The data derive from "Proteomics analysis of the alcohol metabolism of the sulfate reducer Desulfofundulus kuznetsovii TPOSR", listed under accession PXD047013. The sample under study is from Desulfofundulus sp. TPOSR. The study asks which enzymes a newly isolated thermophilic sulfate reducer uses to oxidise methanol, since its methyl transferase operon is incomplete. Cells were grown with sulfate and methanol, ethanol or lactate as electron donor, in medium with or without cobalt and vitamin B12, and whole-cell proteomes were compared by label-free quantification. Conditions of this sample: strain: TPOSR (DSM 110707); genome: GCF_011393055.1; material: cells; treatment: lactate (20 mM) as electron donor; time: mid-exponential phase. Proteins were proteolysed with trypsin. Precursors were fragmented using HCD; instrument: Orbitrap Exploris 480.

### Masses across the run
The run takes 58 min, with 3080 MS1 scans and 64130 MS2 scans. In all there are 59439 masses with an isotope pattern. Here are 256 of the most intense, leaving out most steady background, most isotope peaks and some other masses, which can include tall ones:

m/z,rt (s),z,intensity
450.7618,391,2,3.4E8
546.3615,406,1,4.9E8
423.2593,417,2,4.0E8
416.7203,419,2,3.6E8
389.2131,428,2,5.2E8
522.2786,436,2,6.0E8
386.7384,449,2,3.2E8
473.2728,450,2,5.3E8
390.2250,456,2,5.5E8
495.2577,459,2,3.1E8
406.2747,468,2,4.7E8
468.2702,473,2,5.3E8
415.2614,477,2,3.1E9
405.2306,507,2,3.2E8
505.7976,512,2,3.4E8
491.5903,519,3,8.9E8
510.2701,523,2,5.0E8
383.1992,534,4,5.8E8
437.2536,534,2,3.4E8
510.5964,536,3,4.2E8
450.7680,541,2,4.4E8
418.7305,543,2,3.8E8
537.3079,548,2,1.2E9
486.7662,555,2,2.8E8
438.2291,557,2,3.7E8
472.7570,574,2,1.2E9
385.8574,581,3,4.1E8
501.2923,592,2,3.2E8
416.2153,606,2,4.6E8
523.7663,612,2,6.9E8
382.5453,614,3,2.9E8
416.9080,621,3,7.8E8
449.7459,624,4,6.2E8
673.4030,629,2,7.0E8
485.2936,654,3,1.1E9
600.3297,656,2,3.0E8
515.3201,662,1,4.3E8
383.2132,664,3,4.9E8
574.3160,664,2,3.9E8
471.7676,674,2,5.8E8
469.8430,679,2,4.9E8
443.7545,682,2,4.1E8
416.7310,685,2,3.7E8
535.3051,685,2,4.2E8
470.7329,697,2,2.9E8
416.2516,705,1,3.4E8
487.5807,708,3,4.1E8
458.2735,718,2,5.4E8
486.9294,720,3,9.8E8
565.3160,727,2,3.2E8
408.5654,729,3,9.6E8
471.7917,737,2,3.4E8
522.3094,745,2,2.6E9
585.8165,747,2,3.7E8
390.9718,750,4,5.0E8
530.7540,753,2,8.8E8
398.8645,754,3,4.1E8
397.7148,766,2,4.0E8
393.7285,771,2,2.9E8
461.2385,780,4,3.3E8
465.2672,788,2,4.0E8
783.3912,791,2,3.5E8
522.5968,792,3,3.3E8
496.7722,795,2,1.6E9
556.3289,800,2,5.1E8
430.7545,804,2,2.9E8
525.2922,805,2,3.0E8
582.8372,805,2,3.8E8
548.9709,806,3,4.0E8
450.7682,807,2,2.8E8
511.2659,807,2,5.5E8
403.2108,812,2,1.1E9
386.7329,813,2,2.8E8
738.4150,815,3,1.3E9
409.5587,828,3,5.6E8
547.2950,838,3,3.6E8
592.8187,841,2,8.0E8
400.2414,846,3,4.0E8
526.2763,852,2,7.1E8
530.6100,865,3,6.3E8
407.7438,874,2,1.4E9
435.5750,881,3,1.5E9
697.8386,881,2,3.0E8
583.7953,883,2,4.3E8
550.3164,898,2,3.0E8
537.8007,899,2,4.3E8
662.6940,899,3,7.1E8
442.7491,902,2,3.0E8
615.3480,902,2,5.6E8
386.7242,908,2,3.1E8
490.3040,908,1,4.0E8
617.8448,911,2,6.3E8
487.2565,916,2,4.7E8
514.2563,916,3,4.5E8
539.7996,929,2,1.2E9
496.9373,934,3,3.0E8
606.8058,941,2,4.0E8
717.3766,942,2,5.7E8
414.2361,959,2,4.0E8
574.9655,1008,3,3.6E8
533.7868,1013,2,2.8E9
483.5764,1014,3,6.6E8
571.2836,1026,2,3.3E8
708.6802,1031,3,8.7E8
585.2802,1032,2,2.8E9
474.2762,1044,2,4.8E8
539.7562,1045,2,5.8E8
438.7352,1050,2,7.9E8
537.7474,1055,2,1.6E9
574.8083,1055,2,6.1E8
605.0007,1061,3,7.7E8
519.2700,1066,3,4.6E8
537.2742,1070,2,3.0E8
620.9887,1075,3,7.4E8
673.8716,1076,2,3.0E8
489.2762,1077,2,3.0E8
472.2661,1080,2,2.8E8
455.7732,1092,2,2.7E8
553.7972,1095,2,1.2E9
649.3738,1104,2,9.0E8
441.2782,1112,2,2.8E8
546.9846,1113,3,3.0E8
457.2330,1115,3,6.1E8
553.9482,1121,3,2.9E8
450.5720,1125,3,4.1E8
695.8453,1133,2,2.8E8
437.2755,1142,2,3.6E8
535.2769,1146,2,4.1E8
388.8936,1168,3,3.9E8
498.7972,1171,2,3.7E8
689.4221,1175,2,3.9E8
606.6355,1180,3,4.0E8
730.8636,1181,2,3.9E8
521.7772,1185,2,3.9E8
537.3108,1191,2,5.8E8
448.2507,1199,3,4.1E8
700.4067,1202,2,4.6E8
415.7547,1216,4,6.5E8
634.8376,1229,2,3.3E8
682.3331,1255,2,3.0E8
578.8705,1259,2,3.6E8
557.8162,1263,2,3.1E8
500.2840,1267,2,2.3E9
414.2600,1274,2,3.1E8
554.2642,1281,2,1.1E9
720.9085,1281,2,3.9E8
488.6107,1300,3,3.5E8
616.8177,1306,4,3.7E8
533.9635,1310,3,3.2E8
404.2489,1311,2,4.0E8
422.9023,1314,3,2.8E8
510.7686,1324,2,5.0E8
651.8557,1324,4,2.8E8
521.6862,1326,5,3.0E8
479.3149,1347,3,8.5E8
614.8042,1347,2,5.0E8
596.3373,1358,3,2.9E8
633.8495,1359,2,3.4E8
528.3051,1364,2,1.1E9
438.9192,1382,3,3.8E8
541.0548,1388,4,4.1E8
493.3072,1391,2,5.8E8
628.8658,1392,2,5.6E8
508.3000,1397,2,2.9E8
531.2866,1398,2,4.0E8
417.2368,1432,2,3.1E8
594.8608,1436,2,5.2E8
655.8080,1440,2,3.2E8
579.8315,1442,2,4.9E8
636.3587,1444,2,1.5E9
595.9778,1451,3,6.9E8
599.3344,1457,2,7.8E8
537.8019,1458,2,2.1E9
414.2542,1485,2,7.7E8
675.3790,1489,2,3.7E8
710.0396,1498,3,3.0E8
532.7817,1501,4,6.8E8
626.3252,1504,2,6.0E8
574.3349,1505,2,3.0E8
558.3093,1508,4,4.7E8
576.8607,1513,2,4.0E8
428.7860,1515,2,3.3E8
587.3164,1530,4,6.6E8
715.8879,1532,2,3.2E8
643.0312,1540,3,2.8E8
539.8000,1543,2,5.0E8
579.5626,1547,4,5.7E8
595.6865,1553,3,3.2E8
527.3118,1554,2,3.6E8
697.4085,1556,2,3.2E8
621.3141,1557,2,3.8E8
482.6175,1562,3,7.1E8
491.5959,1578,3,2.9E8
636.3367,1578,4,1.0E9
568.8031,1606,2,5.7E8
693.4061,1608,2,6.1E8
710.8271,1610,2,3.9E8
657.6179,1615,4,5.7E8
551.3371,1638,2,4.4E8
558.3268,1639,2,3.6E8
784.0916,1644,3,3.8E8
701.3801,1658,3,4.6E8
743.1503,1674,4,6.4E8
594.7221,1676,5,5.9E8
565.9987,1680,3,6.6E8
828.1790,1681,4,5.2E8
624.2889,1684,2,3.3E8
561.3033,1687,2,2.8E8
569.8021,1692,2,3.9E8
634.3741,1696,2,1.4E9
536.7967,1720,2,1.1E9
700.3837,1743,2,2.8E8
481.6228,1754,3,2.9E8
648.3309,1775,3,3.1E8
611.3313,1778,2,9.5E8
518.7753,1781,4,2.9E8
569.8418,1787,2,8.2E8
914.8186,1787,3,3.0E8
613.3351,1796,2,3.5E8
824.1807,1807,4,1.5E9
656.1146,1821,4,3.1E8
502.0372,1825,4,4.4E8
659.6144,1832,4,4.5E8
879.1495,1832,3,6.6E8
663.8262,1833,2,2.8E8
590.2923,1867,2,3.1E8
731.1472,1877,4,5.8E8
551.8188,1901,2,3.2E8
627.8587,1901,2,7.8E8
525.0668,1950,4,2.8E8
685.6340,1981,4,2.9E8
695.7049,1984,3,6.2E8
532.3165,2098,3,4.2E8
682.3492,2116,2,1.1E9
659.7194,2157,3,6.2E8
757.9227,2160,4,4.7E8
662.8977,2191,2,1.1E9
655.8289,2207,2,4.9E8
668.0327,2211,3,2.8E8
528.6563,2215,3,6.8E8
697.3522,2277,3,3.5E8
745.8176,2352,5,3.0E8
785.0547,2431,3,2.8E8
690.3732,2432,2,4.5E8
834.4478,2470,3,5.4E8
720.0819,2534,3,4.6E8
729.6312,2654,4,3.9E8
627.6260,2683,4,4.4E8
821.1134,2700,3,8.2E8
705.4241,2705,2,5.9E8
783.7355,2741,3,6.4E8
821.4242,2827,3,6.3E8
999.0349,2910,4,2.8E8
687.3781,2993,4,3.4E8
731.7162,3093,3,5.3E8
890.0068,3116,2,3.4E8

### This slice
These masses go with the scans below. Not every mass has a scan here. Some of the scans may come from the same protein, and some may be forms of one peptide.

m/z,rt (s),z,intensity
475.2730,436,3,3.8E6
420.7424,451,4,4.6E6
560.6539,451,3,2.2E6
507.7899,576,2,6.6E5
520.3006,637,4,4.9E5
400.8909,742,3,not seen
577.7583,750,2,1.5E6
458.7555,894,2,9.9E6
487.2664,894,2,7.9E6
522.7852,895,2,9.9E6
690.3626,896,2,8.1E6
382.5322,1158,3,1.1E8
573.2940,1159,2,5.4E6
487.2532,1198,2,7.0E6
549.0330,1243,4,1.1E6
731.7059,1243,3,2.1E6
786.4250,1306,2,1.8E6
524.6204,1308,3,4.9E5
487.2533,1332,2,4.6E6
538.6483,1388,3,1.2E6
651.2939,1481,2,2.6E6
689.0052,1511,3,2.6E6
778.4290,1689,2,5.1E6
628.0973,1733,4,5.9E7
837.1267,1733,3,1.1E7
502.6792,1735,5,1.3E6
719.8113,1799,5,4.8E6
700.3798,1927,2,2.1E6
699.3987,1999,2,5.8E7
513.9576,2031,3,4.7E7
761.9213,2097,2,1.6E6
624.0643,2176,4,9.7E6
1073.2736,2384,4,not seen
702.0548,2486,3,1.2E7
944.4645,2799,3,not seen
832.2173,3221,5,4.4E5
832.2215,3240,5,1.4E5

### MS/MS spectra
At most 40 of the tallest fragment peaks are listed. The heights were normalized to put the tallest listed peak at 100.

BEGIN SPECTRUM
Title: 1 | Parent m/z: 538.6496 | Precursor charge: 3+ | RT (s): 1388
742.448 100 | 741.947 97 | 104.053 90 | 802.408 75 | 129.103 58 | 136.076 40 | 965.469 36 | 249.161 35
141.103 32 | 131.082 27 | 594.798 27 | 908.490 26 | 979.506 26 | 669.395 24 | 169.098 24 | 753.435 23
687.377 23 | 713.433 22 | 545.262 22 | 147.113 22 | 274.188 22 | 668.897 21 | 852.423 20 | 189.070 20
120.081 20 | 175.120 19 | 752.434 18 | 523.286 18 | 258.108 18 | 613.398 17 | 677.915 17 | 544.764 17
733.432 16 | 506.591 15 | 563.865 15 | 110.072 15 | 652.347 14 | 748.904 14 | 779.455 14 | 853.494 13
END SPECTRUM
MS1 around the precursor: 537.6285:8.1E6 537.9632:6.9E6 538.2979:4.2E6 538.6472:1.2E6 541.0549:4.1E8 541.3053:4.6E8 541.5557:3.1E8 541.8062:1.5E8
First choice: MGAEVFHNLKKVLK - 90%
Peak identities:
104.053  immonium M
110.072  immonium H
120.081  immonium F
129.103  y1-H2O
147.113  y1
189.070  b2
258.108  internal GAE
563.865  y9²⁺
613.398  y10²⁺
668.897  y11-H2O²⁺
669.395  y11-NH3²⁺
677.915  y11²⁺
713.433  y12²⁺
733.432  y13-NH3²⁺
741.947  y13²⁺
742.448  y13²⁺ 13C

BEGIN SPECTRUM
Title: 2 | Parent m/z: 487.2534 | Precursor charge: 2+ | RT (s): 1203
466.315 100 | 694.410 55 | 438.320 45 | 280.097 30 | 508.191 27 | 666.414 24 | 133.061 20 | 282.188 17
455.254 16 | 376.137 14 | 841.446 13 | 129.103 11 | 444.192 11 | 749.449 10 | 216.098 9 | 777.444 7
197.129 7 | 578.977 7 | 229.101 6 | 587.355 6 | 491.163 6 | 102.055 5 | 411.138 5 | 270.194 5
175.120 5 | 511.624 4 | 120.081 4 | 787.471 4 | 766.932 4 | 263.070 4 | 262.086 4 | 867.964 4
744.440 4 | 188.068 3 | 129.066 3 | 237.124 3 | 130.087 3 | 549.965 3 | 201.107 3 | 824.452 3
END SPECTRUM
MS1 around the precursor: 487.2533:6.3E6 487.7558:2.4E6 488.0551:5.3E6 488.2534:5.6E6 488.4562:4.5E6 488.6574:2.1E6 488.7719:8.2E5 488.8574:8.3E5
First choice: RLPVPMM(ox)N - 99%
Peak identities:
133.061  y1
197.129  internal PV
201.107  internal PM-CO
216.098  y2-CH4SO
229.101  internal PM
262.086  y2-H2O
263.070  y2-NH3
270.194  b2
280.097  y2
282.188  b5²⁺
376.137  internal PMM(ox)
411.138  y3
438.320  a4
444.192  y4-CH4SO
455.254  p-CH4SO²⁺
466.315  b4
491.163  y4-NH3
508.191  y4
666.414  a6
694.410  b6
777.444  b7-CH4SO
841.446  b7

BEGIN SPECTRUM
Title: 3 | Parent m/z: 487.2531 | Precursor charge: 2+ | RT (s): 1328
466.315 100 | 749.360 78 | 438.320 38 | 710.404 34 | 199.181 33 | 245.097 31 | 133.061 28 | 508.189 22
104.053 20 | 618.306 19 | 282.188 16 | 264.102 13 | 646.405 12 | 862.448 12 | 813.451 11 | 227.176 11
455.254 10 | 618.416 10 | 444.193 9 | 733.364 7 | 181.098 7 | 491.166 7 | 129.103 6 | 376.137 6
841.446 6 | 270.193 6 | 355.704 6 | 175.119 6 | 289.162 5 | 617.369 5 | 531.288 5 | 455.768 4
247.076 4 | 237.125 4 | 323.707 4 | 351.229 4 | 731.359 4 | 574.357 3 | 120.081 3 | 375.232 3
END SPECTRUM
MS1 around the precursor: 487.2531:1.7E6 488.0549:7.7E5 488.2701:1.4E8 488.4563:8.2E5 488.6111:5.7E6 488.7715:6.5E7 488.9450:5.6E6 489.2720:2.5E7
Same precursor as scan 2, but 2 min later. A modification may sit on another residue here, which would move the fragments between the two sites. Recurring here: scan 2's b2, b4, b5²⁺, b7, y1 and y4.
First choice: RLPVPM(ox)MN - 98%
Peak identities:
104.053  immonium M
133.061  y1
245.097  internal PM(ox)
247.076  y2-NH3
264.102  y2
270.193  b2
282.188  b5²⁺
355.704  b6²⁺
376.137  internal PM(ox)M
438.320  a4
444.193  y4-CH4SO
455.254  p-CH4SO²⁺
466.315  b4
491.166  y4-NH3
508.189  y4
646.405  b6-CH4SO
710.404  b6
813.451  a7
841.446  b7

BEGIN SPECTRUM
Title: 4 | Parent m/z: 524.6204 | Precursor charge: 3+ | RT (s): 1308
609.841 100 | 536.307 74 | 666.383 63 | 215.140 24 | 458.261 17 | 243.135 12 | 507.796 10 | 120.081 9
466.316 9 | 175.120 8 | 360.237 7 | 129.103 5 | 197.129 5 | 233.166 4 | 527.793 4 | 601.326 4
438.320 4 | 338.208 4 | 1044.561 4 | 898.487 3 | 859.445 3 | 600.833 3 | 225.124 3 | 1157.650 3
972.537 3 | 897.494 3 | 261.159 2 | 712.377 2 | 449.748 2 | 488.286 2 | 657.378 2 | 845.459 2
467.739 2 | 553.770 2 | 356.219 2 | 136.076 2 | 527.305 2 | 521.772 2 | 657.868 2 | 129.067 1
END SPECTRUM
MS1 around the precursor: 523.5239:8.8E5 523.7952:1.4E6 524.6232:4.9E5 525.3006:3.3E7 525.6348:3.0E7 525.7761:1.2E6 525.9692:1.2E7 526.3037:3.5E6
First choice: RLPVPM(ox)M(ox)NILNGGK - 60%
Peak identities:
129.103  y1-H2O
175.120  b3-H2O²⁺
261.159  y3
438.320  a4
466.316  b4
488.286  y5
521.772  y10-CH4SO²⁺
553.770  y10²⁺

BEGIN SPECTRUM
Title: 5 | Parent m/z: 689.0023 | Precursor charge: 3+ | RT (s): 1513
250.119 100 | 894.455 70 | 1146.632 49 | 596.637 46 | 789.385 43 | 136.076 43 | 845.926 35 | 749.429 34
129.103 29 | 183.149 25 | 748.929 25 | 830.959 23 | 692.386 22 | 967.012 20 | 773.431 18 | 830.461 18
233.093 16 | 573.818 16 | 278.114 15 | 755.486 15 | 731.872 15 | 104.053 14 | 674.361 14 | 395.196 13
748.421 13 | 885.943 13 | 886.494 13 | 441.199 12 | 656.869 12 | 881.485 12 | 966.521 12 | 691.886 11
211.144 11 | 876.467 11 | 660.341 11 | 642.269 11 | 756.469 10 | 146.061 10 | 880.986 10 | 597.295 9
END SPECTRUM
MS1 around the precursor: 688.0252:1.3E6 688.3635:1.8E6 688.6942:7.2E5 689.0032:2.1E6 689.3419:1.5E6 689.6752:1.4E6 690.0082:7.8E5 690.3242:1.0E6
First choice: NYPLDDSNPYIIRDQNK - 90%
Peak identities:
129.103  y1-H2O
136.076  immonium Y
183.149  internal PL-CO
211.144  internal PL
250.119  a2
278.114  b2
441.199  internal PLDD
573.818  y9²⁺
596.637  y15³⁺
660.341  y5
674.361  y11²⁺
731.872  y12²⁺
773.431  y6
789.385  y13²⁺
845.926  y14²⁺
885.943  y15-NH3²⁺
894.455  y15²⁺
1146.632  y9

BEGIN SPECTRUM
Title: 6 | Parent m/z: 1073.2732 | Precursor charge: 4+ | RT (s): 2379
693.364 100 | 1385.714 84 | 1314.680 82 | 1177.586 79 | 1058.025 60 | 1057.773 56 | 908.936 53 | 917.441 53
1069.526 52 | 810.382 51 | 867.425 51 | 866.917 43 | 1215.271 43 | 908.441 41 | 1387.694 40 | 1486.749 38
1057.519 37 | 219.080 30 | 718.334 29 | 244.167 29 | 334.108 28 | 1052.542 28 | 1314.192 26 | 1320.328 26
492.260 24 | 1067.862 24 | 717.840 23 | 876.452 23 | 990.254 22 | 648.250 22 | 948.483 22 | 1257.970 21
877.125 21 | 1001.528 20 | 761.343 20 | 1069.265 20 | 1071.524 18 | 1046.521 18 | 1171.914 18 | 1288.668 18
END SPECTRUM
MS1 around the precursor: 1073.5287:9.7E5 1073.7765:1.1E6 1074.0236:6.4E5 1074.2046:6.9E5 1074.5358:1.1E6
First choice: no confident match

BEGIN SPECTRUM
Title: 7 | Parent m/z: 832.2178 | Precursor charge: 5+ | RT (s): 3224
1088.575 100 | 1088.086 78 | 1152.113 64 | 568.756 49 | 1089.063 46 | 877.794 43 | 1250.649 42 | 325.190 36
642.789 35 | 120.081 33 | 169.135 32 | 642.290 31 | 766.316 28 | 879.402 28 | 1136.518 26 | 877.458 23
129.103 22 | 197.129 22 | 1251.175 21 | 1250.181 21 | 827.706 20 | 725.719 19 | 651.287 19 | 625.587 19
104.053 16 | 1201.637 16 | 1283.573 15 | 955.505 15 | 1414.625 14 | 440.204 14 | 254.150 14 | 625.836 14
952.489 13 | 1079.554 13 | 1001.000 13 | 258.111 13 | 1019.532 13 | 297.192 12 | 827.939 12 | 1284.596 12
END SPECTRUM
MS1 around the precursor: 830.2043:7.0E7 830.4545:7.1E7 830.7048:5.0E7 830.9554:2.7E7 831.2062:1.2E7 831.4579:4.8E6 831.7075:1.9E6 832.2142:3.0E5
First choice: HADNNVDIQEFMIMPVGAPSFAEALR(me)M(ox)GAEVFHNLKK - 10%; HADNNVDIQEFMIMPVGAPSFAE(me)ALRM(ox)GAEVFHNLKK - 10%; HADNNVDIQEFMIMPVGAPSFAEALRM(ox)GAE(me)VFHNLKK - 10%; HADNNVDIQEFMIMPVGAPSFAEALRM(ox)GAEVFHNLK(me)K - 5%
Same sequence; the site is what is uncertain.
Peak identities (top candidate):
104.053  immonium M
120.081  immonium F
129.103  y1-H2O
169.135  internal PV-CO
197.129  internal PV
254.150  internal PVG
258.111  internal QE
325.190  internal PVGA
440.204  b8²⁺
568.756  b10²⁺
642.290  b11²⁺
642.789  b11²⁺ 13C
651.287  b6
725.719  y19³⁺
766.316  b7
877.458  y24³⁺
877.794  y24³⁺ 13C
879.402  b8
1079.554  y19-NH3²⁺
1088.086  y19²⁺
1136.518  b10
1152.113  y21²⁺
1201.637  y22²⁺
1250.181  y23²⁺
1283.573  b11
1284.596  b24-NH3²⁺
1414.625  b12

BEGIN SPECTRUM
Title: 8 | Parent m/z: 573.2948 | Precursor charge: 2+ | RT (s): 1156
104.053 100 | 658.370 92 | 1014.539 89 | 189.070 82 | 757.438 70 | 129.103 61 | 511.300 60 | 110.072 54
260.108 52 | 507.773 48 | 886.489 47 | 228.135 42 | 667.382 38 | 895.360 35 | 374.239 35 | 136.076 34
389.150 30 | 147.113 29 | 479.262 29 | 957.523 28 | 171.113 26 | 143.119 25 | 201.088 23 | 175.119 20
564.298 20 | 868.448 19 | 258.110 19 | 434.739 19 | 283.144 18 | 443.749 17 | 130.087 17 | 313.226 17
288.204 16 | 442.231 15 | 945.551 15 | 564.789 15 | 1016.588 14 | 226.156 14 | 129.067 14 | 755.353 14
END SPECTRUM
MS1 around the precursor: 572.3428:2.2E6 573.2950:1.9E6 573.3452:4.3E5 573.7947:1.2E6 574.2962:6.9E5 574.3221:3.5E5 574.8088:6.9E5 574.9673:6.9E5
Against scan 1, the neutral mass is about 468.35 Da lighter. Recurring here: that scan's b2 and y1. Shifted by that mass, divided by the ion's charge: scan 1's y11²⁺ to 443.749 (y7²⁺ here), y12²⁺ to 479.262 (y8²⁺ here), y13²⁺ to 507.773 (y9²⁺ here).
First choice: MGAEVFHNLK - 99%
Peak identities:
104.053  immonium M
110.072  immonium H
129.067  internal GA
129.103  y1-H2O
130.087  y1-NH3
147.113  y1
189.070  b2
201.088  internal AE
228.135  internal NL
258.110  internal GAE
260.108  b3
374.239  y3
389.150  b4
434.739  y7-H2O²⁺
443.749  y7²⁺
479.262  y8²⁺
507.773  y9²⁺
511.300  y4
658.370  y5
757.438  y6
886.489  y7
957.523  y8
1014.539  y9

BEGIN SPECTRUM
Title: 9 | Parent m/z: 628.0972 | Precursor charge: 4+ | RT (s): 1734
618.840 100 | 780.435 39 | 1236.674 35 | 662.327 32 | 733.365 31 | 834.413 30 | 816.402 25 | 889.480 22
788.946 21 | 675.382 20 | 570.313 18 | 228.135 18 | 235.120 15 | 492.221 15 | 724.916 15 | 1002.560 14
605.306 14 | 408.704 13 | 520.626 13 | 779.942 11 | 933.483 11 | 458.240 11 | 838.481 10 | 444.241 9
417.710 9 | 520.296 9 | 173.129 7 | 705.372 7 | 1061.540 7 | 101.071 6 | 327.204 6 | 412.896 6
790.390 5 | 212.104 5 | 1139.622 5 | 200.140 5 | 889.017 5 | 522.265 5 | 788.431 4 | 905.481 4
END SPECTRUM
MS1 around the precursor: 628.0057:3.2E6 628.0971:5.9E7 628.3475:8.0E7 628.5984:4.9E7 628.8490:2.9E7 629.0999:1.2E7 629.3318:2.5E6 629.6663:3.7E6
First choice: RGDYLGATVQVIPHITNEIKER - 99%
Peak identities:
101.071  immonium Q
200.140  internal VQ-CO
228.135  internal VQ
235.120  internal PH
327.204  internal VQV
408.704  b8-H2O²⁺
412.896  y10³⁺
417.710  b8²⁺
458.240  b9-H2O²⁺
492.221  b4
522.265  b10-H2O²⁺
570.313  y9²⁺
605.306  b5
618.840  y10²⁺
662.327  b6
675.382  y11²⁺
705.372  a7
724.916  y12²⁺
733.365  b7
779.942  y13-H2O²⁺
780.435  y13-NH3²⁺
788.431  y6
788.946  y13²⁺
816.402  b8-H2O
834.413  b8
838.481  y14²⁺
889.480  y7
905.481  a9
933.483  b9
1002.560  y8
1061.540  b10
1139.622  y9
1236.674  y10

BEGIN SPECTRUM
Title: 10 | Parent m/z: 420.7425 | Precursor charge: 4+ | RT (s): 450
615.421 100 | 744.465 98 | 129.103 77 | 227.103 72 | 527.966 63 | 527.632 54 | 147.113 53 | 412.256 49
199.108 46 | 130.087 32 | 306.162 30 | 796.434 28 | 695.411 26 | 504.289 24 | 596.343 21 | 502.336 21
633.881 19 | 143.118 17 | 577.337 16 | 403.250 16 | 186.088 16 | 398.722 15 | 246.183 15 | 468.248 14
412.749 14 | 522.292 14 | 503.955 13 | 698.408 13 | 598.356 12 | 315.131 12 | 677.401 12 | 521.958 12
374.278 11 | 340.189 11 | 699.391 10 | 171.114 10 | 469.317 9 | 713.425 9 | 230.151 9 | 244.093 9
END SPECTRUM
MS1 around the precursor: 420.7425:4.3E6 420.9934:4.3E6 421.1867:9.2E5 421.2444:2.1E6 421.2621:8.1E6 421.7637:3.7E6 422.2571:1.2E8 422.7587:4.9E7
First choice: VANELKTKPTQHSVK - 99%
Peak identities:
129.103  y1-H2O
130.087  y1-NH3
143.118  a2
147.113  y1
171.114  b2
246.183  y2
315.131  internal ANE
398.722  y7²⁺
503.955  y13³⁺
504.289  y9-H2O²⁺
527.632  y14³⁺
527.966  y14³⁺ 13C
577.337  y10²⁺
633.881  y11²⁺
698.408  y12²⁺
699.391  y6
796.434  y7

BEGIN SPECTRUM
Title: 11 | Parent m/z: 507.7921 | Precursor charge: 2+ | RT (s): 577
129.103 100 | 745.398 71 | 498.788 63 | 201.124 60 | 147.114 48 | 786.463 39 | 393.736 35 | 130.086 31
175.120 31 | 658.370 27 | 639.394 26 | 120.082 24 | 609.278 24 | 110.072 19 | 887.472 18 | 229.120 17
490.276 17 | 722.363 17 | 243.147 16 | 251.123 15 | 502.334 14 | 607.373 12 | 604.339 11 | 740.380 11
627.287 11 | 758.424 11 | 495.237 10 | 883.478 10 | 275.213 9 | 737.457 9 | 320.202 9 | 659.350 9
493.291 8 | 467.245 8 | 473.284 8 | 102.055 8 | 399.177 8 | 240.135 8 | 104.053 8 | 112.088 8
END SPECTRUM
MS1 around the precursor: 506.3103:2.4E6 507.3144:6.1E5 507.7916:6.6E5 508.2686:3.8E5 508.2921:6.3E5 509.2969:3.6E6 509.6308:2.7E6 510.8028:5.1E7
First choice: EVFHNLKK - 99%
Peak identities:
102.055  a1
110.072  immonium H
120.082  immonium F
129.103  y1-H2O
130.086  y1-NH3
147.114  y1
201.124  a2
229.120  b2
275.213  y2
320.202  y5²⁺
393.736  y6²⁺
399.177  internal FHN
493.291  internal HNLK
495.237  b4-H2O
498.788  p-H2O²⁺
502.334  y4
609.278  b5-H2O
627.287  b5
639.394  y5
722.363  b6-H2O
740.380  b6
786.463  y6

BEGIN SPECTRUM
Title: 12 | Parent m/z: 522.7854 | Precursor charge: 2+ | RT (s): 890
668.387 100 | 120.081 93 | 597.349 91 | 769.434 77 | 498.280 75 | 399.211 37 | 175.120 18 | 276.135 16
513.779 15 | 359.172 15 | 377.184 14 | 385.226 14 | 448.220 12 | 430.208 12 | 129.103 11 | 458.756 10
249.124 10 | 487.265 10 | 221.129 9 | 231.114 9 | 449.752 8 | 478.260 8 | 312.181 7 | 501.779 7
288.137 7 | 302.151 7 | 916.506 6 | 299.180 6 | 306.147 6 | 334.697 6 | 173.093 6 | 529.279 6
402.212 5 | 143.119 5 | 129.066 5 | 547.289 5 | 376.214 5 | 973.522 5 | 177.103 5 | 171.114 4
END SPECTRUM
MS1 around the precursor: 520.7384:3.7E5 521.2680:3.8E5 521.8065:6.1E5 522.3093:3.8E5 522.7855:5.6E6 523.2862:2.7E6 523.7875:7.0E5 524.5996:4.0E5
First choice: AGFTAVVSHR - 99%
Peak identities:
120.081  immonium F
129.066  b2
143.119  internal AV-CO
171.114  internal AV
173.093  internal TA
175.120  y1
221.129  internal FT-CO
231.114  internal FT-H2O
249.124  internal FT
276.135  b3
288.137  internal GFT-H2O
299.180  y5²⁺
306.147  internal GFT
312.181  y2
334.697  y6²⁺
359.172  b4-H2O
376.214  y7-H2O²⁺
377.184  b4
399.211  y3
430.208  b5-H2O
448.220  b5
449.752  y8-H2O²⁺
458.756  y8²⁺
478.260  y9-H2O²⁺
487.265  y9²⁺
498.280  y4
513.779  p-H2O²⁺
529.279  b6-H2O
547.289  b6
597.349  y5
668.387  y6
769.434  y7
916.506  y8
973.522  y9

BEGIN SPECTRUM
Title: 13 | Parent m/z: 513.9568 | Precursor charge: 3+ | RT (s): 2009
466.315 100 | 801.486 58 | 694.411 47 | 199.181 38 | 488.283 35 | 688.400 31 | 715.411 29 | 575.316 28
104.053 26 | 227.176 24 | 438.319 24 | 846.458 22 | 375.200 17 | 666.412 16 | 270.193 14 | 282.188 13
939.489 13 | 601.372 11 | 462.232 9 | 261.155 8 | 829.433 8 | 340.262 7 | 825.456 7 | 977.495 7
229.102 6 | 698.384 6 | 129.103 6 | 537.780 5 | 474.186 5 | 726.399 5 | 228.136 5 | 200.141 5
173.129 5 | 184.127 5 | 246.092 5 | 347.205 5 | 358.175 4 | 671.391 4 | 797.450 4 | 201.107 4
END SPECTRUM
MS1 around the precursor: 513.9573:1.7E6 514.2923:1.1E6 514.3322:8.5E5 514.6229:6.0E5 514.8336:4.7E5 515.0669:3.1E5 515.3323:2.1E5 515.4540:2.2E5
Against scan 2, the neutral mass is about 566.36 Da heavier. Recurring here: scan 2's b2, b4, b5²⁺ and b6. Moved by the same mass: that scan's y2 to 846.458 (y8 here), y3 to 977.495 (y9 here).
First choice: RLPVPMMNILNGGK - 99%
Peak identities:
104.053  immonium M
129.103  y1-H2O
184.127  b3²⁺
199.181  internal IL-CO
200.141  internal NI-CO
201.107  internal PM-CO
227.176  internal IL
228.136  internal NI
229.102  internal PM
246.092  internal MN
261.155  y3
270.193  b2
282.188  b5²⁺
358.175  y4-NH3
375.200  y4
438.319  a4
466.315  b4
474.186  internal PMMN
488.283  y5
537.780  y10²⁺
601.372  y6
666.412  a6
694.411  b6
698.384  y7-NH3
715.411  y7
825.456  b7
829.433  y8-NH3
846.458  y8
939.489  b8
977.495  y9

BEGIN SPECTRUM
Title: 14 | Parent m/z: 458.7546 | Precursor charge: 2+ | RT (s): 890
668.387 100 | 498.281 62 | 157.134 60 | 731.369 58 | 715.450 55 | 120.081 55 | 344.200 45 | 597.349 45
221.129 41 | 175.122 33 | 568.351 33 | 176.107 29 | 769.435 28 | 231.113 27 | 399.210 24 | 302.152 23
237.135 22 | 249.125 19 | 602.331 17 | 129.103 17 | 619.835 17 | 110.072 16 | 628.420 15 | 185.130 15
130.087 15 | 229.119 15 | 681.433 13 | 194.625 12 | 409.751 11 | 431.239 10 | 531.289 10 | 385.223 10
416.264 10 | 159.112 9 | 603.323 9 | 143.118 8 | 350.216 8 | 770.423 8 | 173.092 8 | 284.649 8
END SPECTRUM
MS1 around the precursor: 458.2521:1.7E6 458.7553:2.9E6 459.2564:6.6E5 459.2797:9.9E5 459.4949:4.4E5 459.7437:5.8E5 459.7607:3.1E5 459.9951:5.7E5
Compared with scan 12, this peptide measures about 128.06 Da lighter. The two peak together, so the shorter may have broken off the longer in the ion source. Recurring here: scan 12's y1, y3, y4, y5, y6 and y7. Moved by the same mass: that scan's b4 to 249.125 (b2 here).
First choice: FTAVVSHR - 99%
Peak identities:
110.072  immonium H
120.081  immonium F
173.092  internal TA
175.122  y1
221.129  a2
231.113  b2-H2O
249.125  b2
302.152  b3-H2O
385.223  y7²⁺
399.210  y3
498.281  y4
597.349  y5
668.387  y6
769.435  y7

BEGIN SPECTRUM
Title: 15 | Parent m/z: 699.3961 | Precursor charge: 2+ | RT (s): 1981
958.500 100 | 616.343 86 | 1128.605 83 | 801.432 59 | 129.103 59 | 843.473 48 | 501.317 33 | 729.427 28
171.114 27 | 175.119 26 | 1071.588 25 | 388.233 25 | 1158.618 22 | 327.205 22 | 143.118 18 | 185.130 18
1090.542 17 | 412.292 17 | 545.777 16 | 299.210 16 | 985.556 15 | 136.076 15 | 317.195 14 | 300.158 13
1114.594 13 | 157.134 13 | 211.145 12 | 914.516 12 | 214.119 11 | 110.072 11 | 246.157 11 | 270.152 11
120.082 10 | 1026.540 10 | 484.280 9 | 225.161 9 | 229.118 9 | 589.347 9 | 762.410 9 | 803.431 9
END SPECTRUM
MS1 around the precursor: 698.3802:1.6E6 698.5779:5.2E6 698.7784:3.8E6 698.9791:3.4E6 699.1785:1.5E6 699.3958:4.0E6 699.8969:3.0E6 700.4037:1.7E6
First choice: LGVGLDNIDLAAAR - 99%
Peak identities:
143.118  a2
171.114  b2
175.119  y1
214.119  internal GVG
229.118  internal LD
246.157  y2
299.210  a4
300.158  internal DLA
317.195  y3
327.205  b4
388.233  y4
501.317  y5
616.343  y6
729.427  y7
843.473  y8
958.500  y9
1071.588  y10
1128.605  y11
Likely interfering peptide: AIVEALPAVEMVR (2+), giving b2 185.130, b5 484.280, y7 801.432, y8 914.516, y9 985.556, y10 1114.594

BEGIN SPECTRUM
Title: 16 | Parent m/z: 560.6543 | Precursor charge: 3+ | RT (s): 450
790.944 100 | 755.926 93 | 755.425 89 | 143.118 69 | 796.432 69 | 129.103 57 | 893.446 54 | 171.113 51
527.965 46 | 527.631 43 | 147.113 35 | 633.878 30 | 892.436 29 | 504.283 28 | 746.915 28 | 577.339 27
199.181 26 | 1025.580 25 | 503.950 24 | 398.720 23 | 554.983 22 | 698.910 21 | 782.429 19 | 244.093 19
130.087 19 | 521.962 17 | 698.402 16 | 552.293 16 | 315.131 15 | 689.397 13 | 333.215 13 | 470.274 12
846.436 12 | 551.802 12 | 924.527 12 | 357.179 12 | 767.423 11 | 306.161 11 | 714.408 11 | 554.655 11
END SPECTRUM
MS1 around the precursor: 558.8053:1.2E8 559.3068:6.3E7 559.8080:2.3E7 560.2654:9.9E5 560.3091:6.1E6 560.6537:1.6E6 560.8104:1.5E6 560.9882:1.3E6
Same neutral mass as scan 10, at another charge and at about the same time. The peaks in common include scan 10's y1, y7, y7²⁺, y10²⁺, y11²⁺, y12²⁺, y13³⁺ and y14³⁺.
First choice: VANELKTKPTQHSVK - 99%
Peak identities:
129.103  y1-H2O
130.087  y1-NH3
143.118  a2
147.113  y1
171.113  b2
244.093  internal NE
315.131  internal ANE
333.215  y3
357.179  internal NEL
398.720  y7²⁺
470.274  y4
503.950  y13³⁺
504.283  y9-H2O²⁺
527.631  y14³⁺
527.965  y14³⁺ 13C
554.655  p-H2O³⁺
554.983  p-NH3³⁺
577.339  y10²⁺
633.878  y11²⁺
689.397  y12-H2O²⁺
698.402  y12²⁺
698.910  y12²⁺ 13C
746.915  y13-NH3²⁺
755.425  y13²⁺
755.926  y13²⁺ 13C
767.423  b14²⁺
782.429  y14-NH3²⁺
790.944  y14²⁺
796.432  y7
924.527  y8
1025.580  y9

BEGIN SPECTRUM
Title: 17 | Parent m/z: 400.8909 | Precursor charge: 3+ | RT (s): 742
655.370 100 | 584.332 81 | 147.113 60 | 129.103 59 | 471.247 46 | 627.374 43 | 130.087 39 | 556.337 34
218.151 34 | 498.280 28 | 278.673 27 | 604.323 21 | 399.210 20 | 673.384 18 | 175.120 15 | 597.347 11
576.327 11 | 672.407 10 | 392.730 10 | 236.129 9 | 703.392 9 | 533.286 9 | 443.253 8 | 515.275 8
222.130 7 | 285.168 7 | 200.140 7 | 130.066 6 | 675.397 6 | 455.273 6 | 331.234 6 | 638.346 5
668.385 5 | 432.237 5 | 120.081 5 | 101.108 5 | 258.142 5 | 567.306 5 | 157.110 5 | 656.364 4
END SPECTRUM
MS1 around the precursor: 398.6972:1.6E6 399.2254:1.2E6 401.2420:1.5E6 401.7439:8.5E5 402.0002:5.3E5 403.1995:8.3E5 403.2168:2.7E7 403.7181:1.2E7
Against scan 12, the neutral mass is about 156.09 Da heavier. The peaks in common include scan 12's y1, y3, y4, y5 and y6. Moved by the same mass: that scan's b2 to 285.168 (b3 here), b3 to 432.237 (b4 here), b4 to 533.286 (b5 here), b5 to 604.323 (b6 here), b6 to 703.392 (b7 here).
First choice: RAGFTAVVSHR - 90%
Peak identities:
120.081  immonium F
157.110  y1-H2O
175.120  y1
258.142  b5-H2O²⁺
285.168  b3
392.730  b8-H2O²⁺
399.210  y3
432.237  b4
498.280  y4
515.275  b5-H2O
533.286  b5
576.327  a6
597.347  y5
604.323  b6
668.385  y6
675.397  a7
703.392  b7

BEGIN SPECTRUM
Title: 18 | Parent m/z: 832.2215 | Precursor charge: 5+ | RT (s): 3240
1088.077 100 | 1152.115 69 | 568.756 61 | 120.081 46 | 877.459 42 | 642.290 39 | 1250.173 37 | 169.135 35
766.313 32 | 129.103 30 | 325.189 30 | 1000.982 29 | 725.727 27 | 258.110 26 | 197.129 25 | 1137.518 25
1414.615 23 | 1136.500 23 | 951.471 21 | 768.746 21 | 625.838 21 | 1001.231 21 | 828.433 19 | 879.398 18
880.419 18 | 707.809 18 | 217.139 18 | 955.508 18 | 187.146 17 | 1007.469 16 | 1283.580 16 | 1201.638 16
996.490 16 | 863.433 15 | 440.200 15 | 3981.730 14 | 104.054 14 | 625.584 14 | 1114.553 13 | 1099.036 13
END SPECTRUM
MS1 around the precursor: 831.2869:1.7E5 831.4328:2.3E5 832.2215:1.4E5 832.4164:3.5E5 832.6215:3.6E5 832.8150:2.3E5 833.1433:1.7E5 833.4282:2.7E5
First choice: HADNNVDIQEFMIMPVGAPSFAEALR(me)M(ox)GAEVFHNLKK - 10%; HADNNVDIQEFMIMPVGAPSFAE(me)ALRM(ox)GAEVFHNLKK - 10%; HADNNVDIQEFMIMPVGAPSFAEALRM(ox)GAE(me)VFHNLKK - 10%; HADNNVDIQEFMIMPVGAPSFAEALRM(ox)GAEVFHNLK(me)K - 5%
Same sequence; the site is what is uncertain.
Peak identities (top candidate):
104.054  immonium M
120.081  immonium F
129.103  y1-H2O
169.135  internal PV-CO
197.129  internal PV
258.110  internal QE
325.189  internal PVGA
440.200  b8²⁺
568.756  b10²⁺
642.290  b11²⁺
707.809  b12²⁺
725.727  y19³⁺
766.313  b7
877.459  y24³⁺
879.398  b8
1007.469  b9
1088.077  y19²⁺
1136.500  b10
1152.115  y21²⁺
1201.638  y22²⁺
1250.173  y23²⁺
1283.580  b11
1414.615  b12

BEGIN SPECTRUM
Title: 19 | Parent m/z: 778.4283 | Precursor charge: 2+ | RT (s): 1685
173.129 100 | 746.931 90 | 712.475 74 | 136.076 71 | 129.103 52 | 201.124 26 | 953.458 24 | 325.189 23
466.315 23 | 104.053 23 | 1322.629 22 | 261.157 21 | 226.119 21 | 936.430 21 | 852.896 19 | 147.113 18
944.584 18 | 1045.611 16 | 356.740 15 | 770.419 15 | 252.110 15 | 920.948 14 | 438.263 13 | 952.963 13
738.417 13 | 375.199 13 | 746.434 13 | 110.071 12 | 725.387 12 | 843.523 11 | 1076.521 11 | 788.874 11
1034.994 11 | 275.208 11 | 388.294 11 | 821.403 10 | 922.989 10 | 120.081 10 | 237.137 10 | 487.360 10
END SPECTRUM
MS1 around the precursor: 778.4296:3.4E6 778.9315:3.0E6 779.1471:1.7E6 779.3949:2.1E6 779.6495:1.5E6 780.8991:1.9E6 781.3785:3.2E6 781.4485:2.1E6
First choice: RLPVPM(ox)MNILNGGK - 45%; RLPVPMM(ox)NILNGGK - 45%
Same sequence; the site is what is uncertain.
Peak identities (top candidate):
104.053  immonium M
129.103  y1-H2O
147.113  y1
261.157  y3
375.199  y4
466.315  b4
Likely interfering peptide: SLGPFEPHRLHLDEM(ox)EYTTMPQVLKK (4+), giving b2 201.124, y2 275.208, y3 388.294, y4 487.360, y6 712.475, y9 1045.611

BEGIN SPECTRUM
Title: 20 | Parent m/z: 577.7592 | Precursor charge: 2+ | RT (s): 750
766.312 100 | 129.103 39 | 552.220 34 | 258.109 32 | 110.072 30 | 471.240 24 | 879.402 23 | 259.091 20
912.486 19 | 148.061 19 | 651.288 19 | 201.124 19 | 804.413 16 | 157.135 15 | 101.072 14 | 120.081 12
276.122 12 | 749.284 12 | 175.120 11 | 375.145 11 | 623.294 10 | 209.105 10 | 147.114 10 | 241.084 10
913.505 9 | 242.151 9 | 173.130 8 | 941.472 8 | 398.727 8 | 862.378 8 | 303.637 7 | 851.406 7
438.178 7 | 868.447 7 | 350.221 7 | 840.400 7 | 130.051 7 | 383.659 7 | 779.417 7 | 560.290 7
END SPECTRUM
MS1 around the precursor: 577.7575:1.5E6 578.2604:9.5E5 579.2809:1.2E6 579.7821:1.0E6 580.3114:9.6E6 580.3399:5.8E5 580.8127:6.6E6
First choice: HADNNVDIQE - 99%
Peak identities:
101.072  immonium Q
110.072  immonium H
130.051  y1-H2O
148.061  y1
209.105  b2
242.151  internal IQ
258.109  y2-H2O
259.091  y2-NH3
276.122  y2
375.145  b7-NH3²⁺
383.659  b7²⁺
438.178  b4
552.220  b5
623.294  a6
651.288  b6
749.284  b7-NH3
766.312  b7
851.406  a8
862.378  b8-NH3
879.402  b8

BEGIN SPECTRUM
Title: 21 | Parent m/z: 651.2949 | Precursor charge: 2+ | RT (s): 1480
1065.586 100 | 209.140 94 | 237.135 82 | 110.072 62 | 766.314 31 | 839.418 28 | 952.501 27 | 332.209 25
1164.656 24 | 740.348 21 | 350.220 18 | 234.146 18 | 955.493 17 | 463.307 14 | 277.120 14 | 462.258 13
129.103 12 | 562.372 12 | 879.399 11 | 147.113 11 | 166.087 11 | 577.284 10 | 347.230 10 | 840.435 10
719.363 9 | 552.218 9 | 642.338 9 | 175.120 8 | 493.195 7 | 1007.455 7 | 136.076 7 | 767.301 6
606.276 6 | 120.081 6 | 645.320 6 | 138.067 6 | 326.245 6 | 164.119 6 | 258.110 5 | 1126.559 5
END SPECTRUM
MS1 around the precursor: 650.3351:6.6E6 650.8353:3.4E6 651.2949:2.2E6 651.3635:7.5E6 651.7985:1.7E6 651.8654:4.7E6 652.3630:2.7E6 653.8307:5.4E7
Against scan 20, the neutral mass is about 147.07 Da heavier. Recurring here: scan 20's b5, b7 and b8.
First choice: HADNNVDIQEF - 90%
Peak identities:
110.072  immonium H
120.081  immonium F
166.087  y1
277.120  y2-H2O
552.218  b5
766.314  b7
879.399  b8
1007.455  b9

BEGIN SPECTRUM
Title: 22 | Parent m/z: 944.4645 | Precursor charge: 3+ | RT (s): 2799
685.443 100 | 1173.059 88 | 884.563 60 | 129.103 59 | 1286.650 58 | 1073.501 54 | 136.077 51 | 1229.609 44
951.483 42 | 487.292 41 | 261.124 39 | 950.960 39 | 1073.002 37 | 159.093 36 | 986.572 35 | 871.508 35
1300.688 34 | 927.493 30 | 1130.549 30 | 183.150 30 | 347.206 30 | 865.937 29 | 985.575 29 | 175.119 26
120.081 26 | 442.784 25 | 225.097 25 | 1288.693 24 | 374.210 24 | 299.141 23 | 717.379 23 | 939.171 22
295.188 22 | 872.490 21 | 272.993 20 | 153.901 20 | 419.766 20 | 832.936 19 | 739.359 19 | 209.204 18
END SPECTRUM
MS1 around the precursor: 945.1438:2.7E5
First choice: YPILSIEDGLAEDDWENWPKLTAR - 90%
Peak identities:
136.077  immonium Y
159.093  immonium W
175.119  y1
261.124  b2
347.206  y3
374.210  b3
487.292  b4
685.443  y6
871.508  y7
950.960  y16²⁺
985.575  y8
986.572  y8 13C
1073.002  y18²⁺
1073.501  y18²⁺ 13C
1173.059  y20²⁺
1229.609  y21²⁺
1300.688  y10

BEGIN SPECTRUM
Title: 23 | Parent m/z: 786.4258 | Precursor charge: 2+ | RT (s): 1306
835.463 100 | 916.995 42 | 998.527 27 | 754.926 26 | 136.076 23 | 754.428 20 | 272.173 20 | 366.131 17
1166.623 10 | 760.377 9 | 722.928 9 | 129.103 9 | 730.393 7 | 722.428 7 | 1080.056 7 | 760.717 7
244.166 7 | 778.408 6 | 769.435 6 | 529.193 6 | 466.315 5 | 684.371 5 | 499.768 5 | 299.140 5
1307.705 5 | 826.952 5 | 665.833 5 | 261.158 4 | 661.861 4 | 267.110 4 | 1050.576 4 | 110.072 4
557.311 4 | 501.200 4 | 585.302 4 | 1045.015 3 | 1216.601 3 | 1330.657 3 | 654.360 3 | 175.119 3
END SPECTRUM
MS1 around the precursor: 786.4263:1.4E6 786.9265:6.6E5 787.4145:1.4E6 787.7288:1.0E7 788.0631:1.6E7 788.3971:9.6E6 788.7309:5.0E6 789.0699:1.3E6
First choice: RLPVPM(ox)M(ox)NILNGGK - 60%
Peak identities:
129.103  y1-H2O
261.158  y3
466.315  b4
754.428  p-CH4SO²⁺
754.926  p-CH4SO²⁺ 13C

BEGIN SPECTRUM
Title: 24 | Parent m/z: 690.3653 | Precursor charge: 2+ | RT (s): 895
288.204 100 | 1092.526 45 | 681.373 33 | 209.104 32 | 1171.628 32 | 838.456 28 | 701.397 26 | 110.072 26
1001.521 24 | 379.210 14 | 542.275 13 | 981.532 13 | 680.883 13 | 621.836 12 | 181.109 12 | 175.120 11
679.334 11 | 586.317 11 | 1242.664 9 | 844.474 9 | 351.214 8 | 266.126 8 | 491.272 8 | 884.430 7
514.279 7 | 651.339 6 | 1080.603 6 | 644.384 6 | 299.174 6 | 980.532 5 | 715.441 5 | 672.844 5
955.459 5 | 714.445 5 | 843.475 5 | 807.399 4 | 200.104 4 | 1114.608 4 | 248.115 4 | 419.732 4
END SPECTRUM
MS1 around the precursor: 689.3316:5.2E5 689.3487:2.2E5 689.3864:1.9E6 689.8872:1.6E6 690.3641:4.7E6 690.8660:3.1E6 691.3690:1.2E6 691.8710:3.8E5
First choice: HAGLYHGAAVDIR - 99%
Peak identities:
110.072  immonium H
175.120  y1
181.109  a2
200.104  internal GAA
209.104  b2
248.115  b3-H2O
266.126  b3
288.204  y2
299.174  internal GAAV
351.214  a4
379.210  b4
419.732  y8²⁺
514.279  a5
542.275  b5
586.317  y11²⁺
621.836  y12²⁺
651.339  a6
679.334  b6
701.397  y7
807.399  b8
838.456  y8
1001.521  y9
1092.526  b11
1114.608  y10
1171.628  y11
1242.664  y12

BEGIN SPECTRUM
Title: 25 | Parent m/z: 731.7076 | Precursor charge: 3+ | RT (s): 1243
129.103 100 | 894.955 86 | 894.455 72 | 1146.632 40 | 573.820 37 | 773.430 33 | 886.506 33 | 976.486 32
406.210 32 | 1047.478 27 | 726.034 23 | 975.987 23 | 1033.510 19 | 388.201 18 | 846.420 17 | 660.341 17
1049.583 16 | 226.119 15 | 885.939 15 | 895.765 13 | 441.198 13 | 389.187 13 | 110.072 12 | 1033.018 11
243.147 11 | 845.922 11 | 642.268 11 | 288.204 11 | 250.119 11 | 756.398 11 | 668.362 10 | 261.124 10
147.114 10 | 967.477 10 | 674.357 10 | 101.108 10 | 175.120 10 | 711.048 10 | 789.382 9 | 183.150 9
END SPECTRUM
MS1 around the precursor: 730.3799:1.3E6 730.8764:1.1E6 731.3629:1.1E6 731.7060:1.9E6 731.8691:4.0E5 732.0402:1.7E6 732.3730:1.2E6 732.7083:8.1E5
Compared with scan 5, the neutral mass is about 128.12 Da heavier. Shared peaks include scan 5's y5, y6, y9, y9²⁺, y11²⁺, y13²⁺, y14²⁺ and y15²⁺.
First choice: KNYPLDDSNPYIIRDQNK - 99%
Peak identities:
101.108  a1
129.103  y1-H2O
147.114  y1
226.119  b2-NH3
243.147  b2
261.124  internal YP
388.201  b3-H2O
389.187  b3-NH3
406.210  b3
441.198  internal PLDD
573.820  y9²⁺
660.341  y5
674.357  y11²⁺
726.034  p-NH3³⁺
756.398  y6-NH3
773.430  y6
789.382  y13²⁺
845.922  y14²⁺
846.420  y14²⁺ 13C
885.939  y15-NH3²⁺
886.506  y7
894.455  y15²⁺
894.955  y15²⁺ 13C
967.477  y16-NH3²⁺
975.987  y16²⁺
976.486  y16²⁺ 13C
1047.478  b9
1049.583  y8
1146.632  y9

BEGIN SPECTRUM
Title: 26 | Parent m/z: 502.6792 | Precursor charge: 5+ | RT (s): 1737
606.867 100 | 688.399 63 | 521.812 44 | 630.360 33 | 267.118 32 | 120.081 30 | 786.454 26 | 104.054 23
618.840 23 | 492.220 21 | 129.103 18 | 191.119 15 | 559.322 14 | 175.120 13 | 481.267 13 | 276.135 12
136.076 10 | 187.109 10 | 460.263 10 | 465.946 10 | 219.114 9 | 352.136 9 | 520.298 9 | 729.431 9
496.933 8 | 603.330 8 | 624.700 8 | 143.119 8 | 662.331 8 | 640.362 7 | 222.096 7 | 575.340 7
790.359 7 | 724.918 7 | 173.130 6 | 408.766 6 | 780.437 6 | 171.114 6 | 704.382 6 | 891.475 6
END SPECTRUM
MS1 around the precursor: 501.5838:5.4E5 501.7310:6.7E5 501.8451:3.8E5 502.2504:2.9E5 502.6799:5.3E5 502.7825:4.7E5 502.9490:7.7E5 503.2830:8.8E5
Same neutral mass as scan 9, in a different charge state and at about the same time. Shared peaks include that scan's b4, b6, y10²⁺ and y12²⁺.
First choice: RGDYLGATVQVIPHITNEIKER - 90%
Peak identities:
136.076  immonium Y
175.120  y1
492.220  b4
559.322  y14³⁺
618.840  y10²⁺
662.331  b6
724.918  y12²⁺
780.437  y13-NH3²⁺

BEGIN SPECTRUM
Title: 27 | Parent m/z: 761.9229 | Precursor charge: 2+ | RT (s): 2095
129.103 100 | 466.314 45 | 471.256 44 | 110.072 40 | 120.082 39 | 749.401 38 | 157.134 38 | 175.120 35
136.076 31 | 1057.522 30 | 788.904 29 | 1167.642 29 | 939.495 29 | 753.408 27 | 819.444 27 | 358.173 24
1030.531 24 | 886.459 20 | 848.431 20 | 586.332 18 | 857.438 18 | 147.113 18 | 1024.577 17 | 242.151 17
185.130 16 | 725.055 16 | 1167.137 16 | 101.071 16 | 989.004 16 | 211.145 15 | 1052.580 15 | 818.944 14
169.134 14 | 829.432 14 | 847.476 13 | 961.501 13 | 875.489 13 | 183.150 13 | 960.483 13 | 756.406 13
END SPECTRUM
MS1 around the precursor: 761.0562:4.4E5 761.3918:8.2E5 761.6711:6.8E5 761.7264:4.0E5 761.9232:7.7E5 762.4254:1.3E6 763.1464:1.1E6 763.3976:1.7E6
Relative to scan 13, this peptide measures about 17.02 Da lighter. Recurring here: scan 13's b4 and b8. Shifted by that mass: scan 13's y5 to 471.256, y8 to 829.432.
First choice: RLPVPMMNILN(-nh3)GGK - 70%
Peak identities:
129.103  y1-H2O
147.113  y1
358.173  y4
466.314  b4
471.256  y5
753.408  p-NH3²⁺
829.432  y8
939.495  b8
1052.580  b9
1057.522  y10

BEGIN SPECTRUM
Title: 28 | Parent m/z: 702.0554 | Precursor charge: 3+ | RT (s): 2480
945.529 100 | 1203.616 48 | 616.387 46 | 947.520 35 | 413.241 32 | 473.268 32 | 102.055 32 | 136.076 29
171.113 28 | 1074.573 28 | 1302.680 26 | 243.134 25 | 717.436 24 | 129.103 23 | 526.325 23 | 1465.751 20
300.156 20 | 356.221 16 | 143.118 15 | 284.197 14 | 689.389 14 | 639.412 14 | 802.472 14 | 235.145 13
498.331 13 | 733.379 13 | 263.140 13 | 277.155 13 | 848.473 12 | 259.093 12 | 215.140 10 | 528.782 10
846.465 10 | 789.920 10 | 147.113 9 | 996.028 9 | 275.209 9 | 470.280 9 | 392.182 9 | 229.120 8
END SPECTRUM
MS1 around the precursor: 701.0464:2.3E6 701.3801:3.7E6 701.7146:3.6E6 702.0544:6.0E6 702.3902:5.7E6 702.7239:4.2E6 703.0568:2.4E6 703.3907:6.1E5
First choice: LGLELLYVAEPM(ox)TPMLK(ac)K - 50%; LGLELLYVAEPMTPM(ox)LK(ac)K - 45%
Same sequence; the site is what is uncertain.
Peak identities (top candidate):
102.055  immonium E
129.103  y1-H2O
136.076  immonium Y
143.118  a2
147.113  y1
171.113  b2
284.197  b3
300.156  internal GLE
356.221  internal LEL
413.241  b4
498.331  a5
526.325  b5
639.412  b6
733.379  y12²⁺
789.920  y13²⁺
802.472  b7
846.465  y14²⁺
996.028  y17²⁺
1203.616  y10
1302.680  y11
1465.751  y12

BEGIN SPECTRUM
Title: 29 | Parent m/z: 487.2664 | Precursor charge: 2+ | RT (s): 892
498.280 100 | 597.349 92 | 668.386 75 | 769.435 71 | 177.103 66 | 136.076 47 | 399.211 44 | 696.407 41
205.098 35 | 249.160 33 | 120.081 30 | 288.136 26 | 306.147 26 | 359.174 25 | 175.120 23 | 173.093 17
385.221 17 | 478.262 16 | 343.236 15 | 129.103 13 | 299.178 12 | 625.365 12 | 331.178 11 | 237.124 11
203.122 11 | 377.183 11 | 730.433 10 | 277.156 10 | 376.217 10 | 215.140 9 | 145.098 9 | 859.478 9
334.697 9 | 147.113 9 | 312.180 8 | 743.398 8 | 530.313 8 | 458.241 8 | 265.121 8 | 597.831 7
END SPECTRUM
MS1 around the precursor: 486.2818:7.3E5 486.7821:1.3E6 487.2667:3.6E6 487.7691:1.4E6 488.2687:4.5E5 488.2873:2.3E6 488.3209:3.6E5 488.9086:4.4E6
Against scan 14, the neutral mass is about 57.02 Da heavier. The two peak together, so the shorter may have broken off the longer in the ion source. The peaks in common include scan 14's y1, y3, y4, y5, y6, y7 and y7²⁺. Shifted by that mass: that scan's b2 to 306.147 (b3 here).
First choice: GFTAVVSHR - 99%
Peak identities:
120.081  immonium F
145.098  internal TA-CO
173.093  internal TA
175.120  y1
177.103  a2
205.098  b2
288.136  b3-H2O
299.178  y5²⁺
306.147  b3
312.180  y2
334.697  y6²⁺
359.174  b4-H2O
376.217  y7-H2O²⁺
377.183  b4
385.221  y7²⁺
399.211  y3
458.241  b5-H2O
478.262  p-H2O²⁺
498.280  y4
597.349  y5
668.386  y6
769.435  y7

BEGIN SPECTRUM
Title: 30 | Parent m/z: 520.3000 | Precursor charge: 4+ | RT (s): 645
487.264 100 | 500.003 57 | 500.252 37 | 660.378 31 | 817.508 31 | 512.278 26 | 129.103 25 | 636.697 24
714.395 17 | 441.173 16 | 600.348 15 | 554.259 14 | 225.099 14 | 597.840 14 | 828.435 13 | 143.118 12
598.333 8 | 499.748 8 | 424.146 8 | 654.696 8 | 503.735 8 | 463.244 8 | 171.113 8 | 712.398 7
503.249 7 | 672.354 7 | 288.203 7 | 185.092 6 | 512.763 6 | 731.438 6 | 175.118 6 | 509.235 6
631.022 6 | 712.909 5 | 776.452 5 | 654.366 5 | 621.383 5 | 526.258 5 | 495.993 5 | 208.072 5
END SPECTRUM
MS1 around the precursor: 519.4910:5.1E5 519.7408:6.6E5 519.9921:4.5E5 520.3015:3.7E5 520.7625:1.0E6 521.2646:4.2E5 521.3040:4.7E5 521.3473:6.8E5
Relative to scan 16, this peptide measures about 398.23 Da heavier. The peaks in common include scan 16's b2. Shifted by that mass, divided by the ion's charge: that scan's y3 to 731.438 (y6 here), y7²⁺ to 597.840 (y10²⁺ here), y10²⁺ to 776.452 (y13²⁺ here), y13³⁺ to 636.697 (y16³⁺ here), y14³⁺ to 660.378 (y17³⁺ here).
First choice: VANELKTKPTQHSVKELR - 90%
Peak identities:
143.118  a2
171.113  b2
175.118  y1
288.203  y2
597.840  y10²⁺
636.697  y16³⁺
660.378  y17³⁺
712.398  y12²⁺
731.438  y6
776.452  y13²⁺
Likely interfering peptide: DPNNIPTNR (2+), giving b4 441.173, y4 487.264, b5 554.259, y5 600.348, y7 828.435

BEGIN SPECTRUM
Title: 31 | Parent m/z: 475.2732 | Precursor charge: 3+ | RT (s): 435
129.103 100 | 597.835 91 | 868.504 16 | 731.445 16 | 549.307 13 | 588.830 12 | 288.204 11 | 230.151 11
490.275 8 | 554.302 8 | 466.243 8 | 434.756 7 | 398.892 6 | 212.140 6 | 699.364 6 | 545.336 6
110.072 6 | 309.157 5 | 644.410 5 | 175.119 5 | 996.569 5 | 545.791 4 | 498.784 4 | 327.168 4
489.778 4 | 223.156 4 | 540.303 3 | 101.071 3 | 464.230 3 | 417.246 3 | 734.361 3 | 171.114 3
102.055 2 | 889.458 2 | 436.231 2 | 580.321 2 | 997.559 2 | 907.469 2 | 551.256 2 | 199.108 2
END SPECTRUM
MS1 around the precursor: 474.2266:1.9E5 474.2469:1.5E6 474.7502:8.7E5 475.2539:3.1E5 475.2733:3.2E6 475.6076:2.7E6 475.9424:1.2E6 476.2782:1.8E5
Against scan 30, the neutral mass is about 654.37 Da lighter. Shared peaks include scan 30's y1, y2, y6 and y10²⁺.
First choice: TKPTQHSVKELR - 99%
Peak identities:
101.071  immonium Q
102.055  immonium E
110.072  immonium H
171.114  internal PT-CO
175.119  y1
199.108  internal PT
212.140  b2-H2O
230.151  b2
288.204  y2
309.157  internal PTQ-H2O
327.168  internal PTQ
398.892  y10³⁺
417.246  y3
434.756  y7²⁺
464.230  internal PTQH
489.778  y8-H2O²⁺
490.275  y8-NH3²⁺
498.784  y8²⁺
540.303  y9-H2O²⁺
545.336  y4
549.307  y9²⁺
551.256  internal PTQHS
588.830  y10-H2O²⁺
597.835  y10²⁺
644.410  y5
731.445  y6
868.504  y7
996.569  y8

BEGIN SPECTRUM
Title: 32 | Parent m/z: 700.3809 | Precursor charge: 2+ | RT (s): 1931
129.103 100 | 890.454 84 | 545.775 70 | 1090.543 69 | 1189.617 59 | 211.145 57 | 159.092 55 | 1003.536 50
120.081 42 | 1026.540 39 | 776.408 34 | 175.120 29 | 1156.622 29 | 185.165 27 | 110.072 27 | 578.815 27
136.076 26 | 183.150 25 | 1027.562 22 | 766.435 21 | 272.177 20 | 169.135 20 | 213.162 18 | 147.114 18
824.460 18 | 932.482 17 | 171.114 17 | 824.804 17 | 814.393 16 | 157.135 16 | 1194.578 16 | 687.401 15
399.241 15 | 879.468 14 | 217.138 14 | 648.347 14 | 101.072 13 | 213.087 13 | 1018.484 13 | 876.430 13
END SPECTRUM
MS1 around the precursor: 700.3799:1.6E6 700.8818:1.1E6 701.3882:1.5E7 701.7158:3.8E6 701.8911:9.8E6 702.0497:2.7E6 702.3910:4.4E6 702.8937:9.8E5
First choice: LPVPMM(ox)NILNGGK - 55%; LPVPM(ox)MNILNGGK - 35%
Same sequence; the site is what is uncertain.
Peak identities (top candidate):
129.103  y1-H2O
147.114  y1
183.150  a2
211.145  b2
545.775  y10²⁺
1026.540  y10-CH4SO
1090.543  y10
1189.617  y11

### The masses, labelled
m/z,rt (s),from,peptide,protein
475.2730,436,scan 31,TKPTQHSVKELR,pyrG
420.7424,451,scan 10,VANELKTKPTQHSVK,pyrG
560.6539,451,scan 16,VANELKTKPTQHSVK,pyrG
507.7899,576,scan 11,EVFHNLKK,eno
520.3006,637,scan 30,VANELKTKPTQHSVKELR,pyrG
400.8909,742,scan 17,RAGFTAVVSHR,eno
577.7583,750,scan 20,HADNNVDIQE,eno
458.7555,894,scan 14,FTAVVSHR,eno
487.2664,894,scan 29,GFTAVVSHR,eno
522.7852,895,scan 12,AGFTAVVSHR,eno
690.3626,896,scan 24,HAGLYHGAAVDIR,pyrG
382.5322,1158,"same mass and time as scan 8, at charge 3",MGAEVFHNLK,eno
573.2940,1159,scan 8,MGAEVFHNLK,eno
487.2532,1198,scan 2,RLPVPMM(ox)N,eno
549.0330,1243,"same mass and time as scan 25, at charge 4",KNYPLDDSNPYIIRDQNK,4Fe-4S dicluster domain-containing protein (A0A6N7IM53)
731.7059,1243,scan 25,KNYPLDDSNPYIIRDQNK,4Fe-4S dicluster domain-containing protein (A0A6N7IM53)
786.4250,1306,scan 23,RLPVPM(ox)M(ox)NILNGGK (uncertain),"eno, if the peptide is right"
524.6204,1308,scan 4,RLPVPM(ox)M(ox)NILNGGK (uncertain),"eno, if the peptide is right"
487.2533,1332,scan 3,RLPVPM(ox)MN,eno
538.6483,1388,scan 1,MGAEVFHNLKKVLK,eno
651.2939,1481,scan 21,HADNNVDIQEF,eno
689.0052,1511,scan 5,NYPLDDSNPYIIRDQNK,4Fe-4S dicluster domain-containing protein (A0A6N7IM53)
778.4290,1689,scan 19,RLPVPM(ox)MNILNGGK (site uncertain),eno
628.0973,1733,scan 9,RGDYLGATVQVIPHITNEIKER,pyrG
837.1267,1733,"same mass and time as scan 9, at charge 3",RGDYLGATVQVIPHITNEIKER,pyrG
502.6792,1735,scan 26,RGDYLGATVQVIPHITNEIKER,pyrG
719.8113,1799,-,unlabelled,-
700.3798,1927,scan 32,LPVPMM(ox)NILNGGK (site uncertain),eno
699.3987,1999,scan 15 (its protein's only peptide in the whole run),LGVGLDNIDLAAAR,2-oxoglutarate reductase (A0A1M6CW12) (rests on one peptide)
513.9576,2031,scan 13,RLPVPMMNILNGGK,eno
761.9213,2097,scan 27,RLPVPMMNILN(-nh3)GGK (uncertain),"eno, if the peptide is right"
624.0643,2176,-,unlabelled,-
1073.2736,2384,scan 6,unlabelled,-
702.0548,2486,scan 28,LGLELLYVAEPM(ox)TPMLK(ac)K (site uncertain),4Fe-4S dicluster domain-containing protein (A0A6N7IM53)
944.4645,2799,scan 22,YPILSIEDGLAEDDWENWPKLTAR,eno
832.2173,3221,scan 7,HADNNVDIQEFMIMPVGAPSFAEALR(me)M(ox)GAEVFHNLKK (only a guess),"eno, if the peptide is right"
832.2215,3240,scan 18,HADNNVDIQEFMIMPVGAPSFAEALR(me)M(ox)GAEVFHNLKK (only a guess),"eno, if the peptide is right"

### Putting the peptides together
- Scans 1, 2, 3, 8, 11, 12, 13, 14, 17, 19, 20, 21, 22, 29 and 32: 13 peptides of Enolase (eno, A0A1M6C4K1, Desulfofundulus thermosubterraneus). These scans cover residues 142-166, 182-195, 278-301 and 355-365 of its 433 residues. Scans 4, 7, 18, 23 and 27 may belong here too.
- Scans 5, 25 and 28: 3 peptides of 4Fe-4S dicluster domain-containing protein (GFC01_00110, A0A6N7IM53, Desulfofundulus thermobenzoicus). These scans cover residues 130-147 and 265-282 of its 310 residues.
- Scans 9, 10, 16, 24, 26, 30 and 31: 5 peptides of CTP synthase (pyrG, A0A1M6KBS1, Desulfofundulus thermosubterraneus). These scans cover residues 104-125, 183-200 and 315-327 of its 536 residues.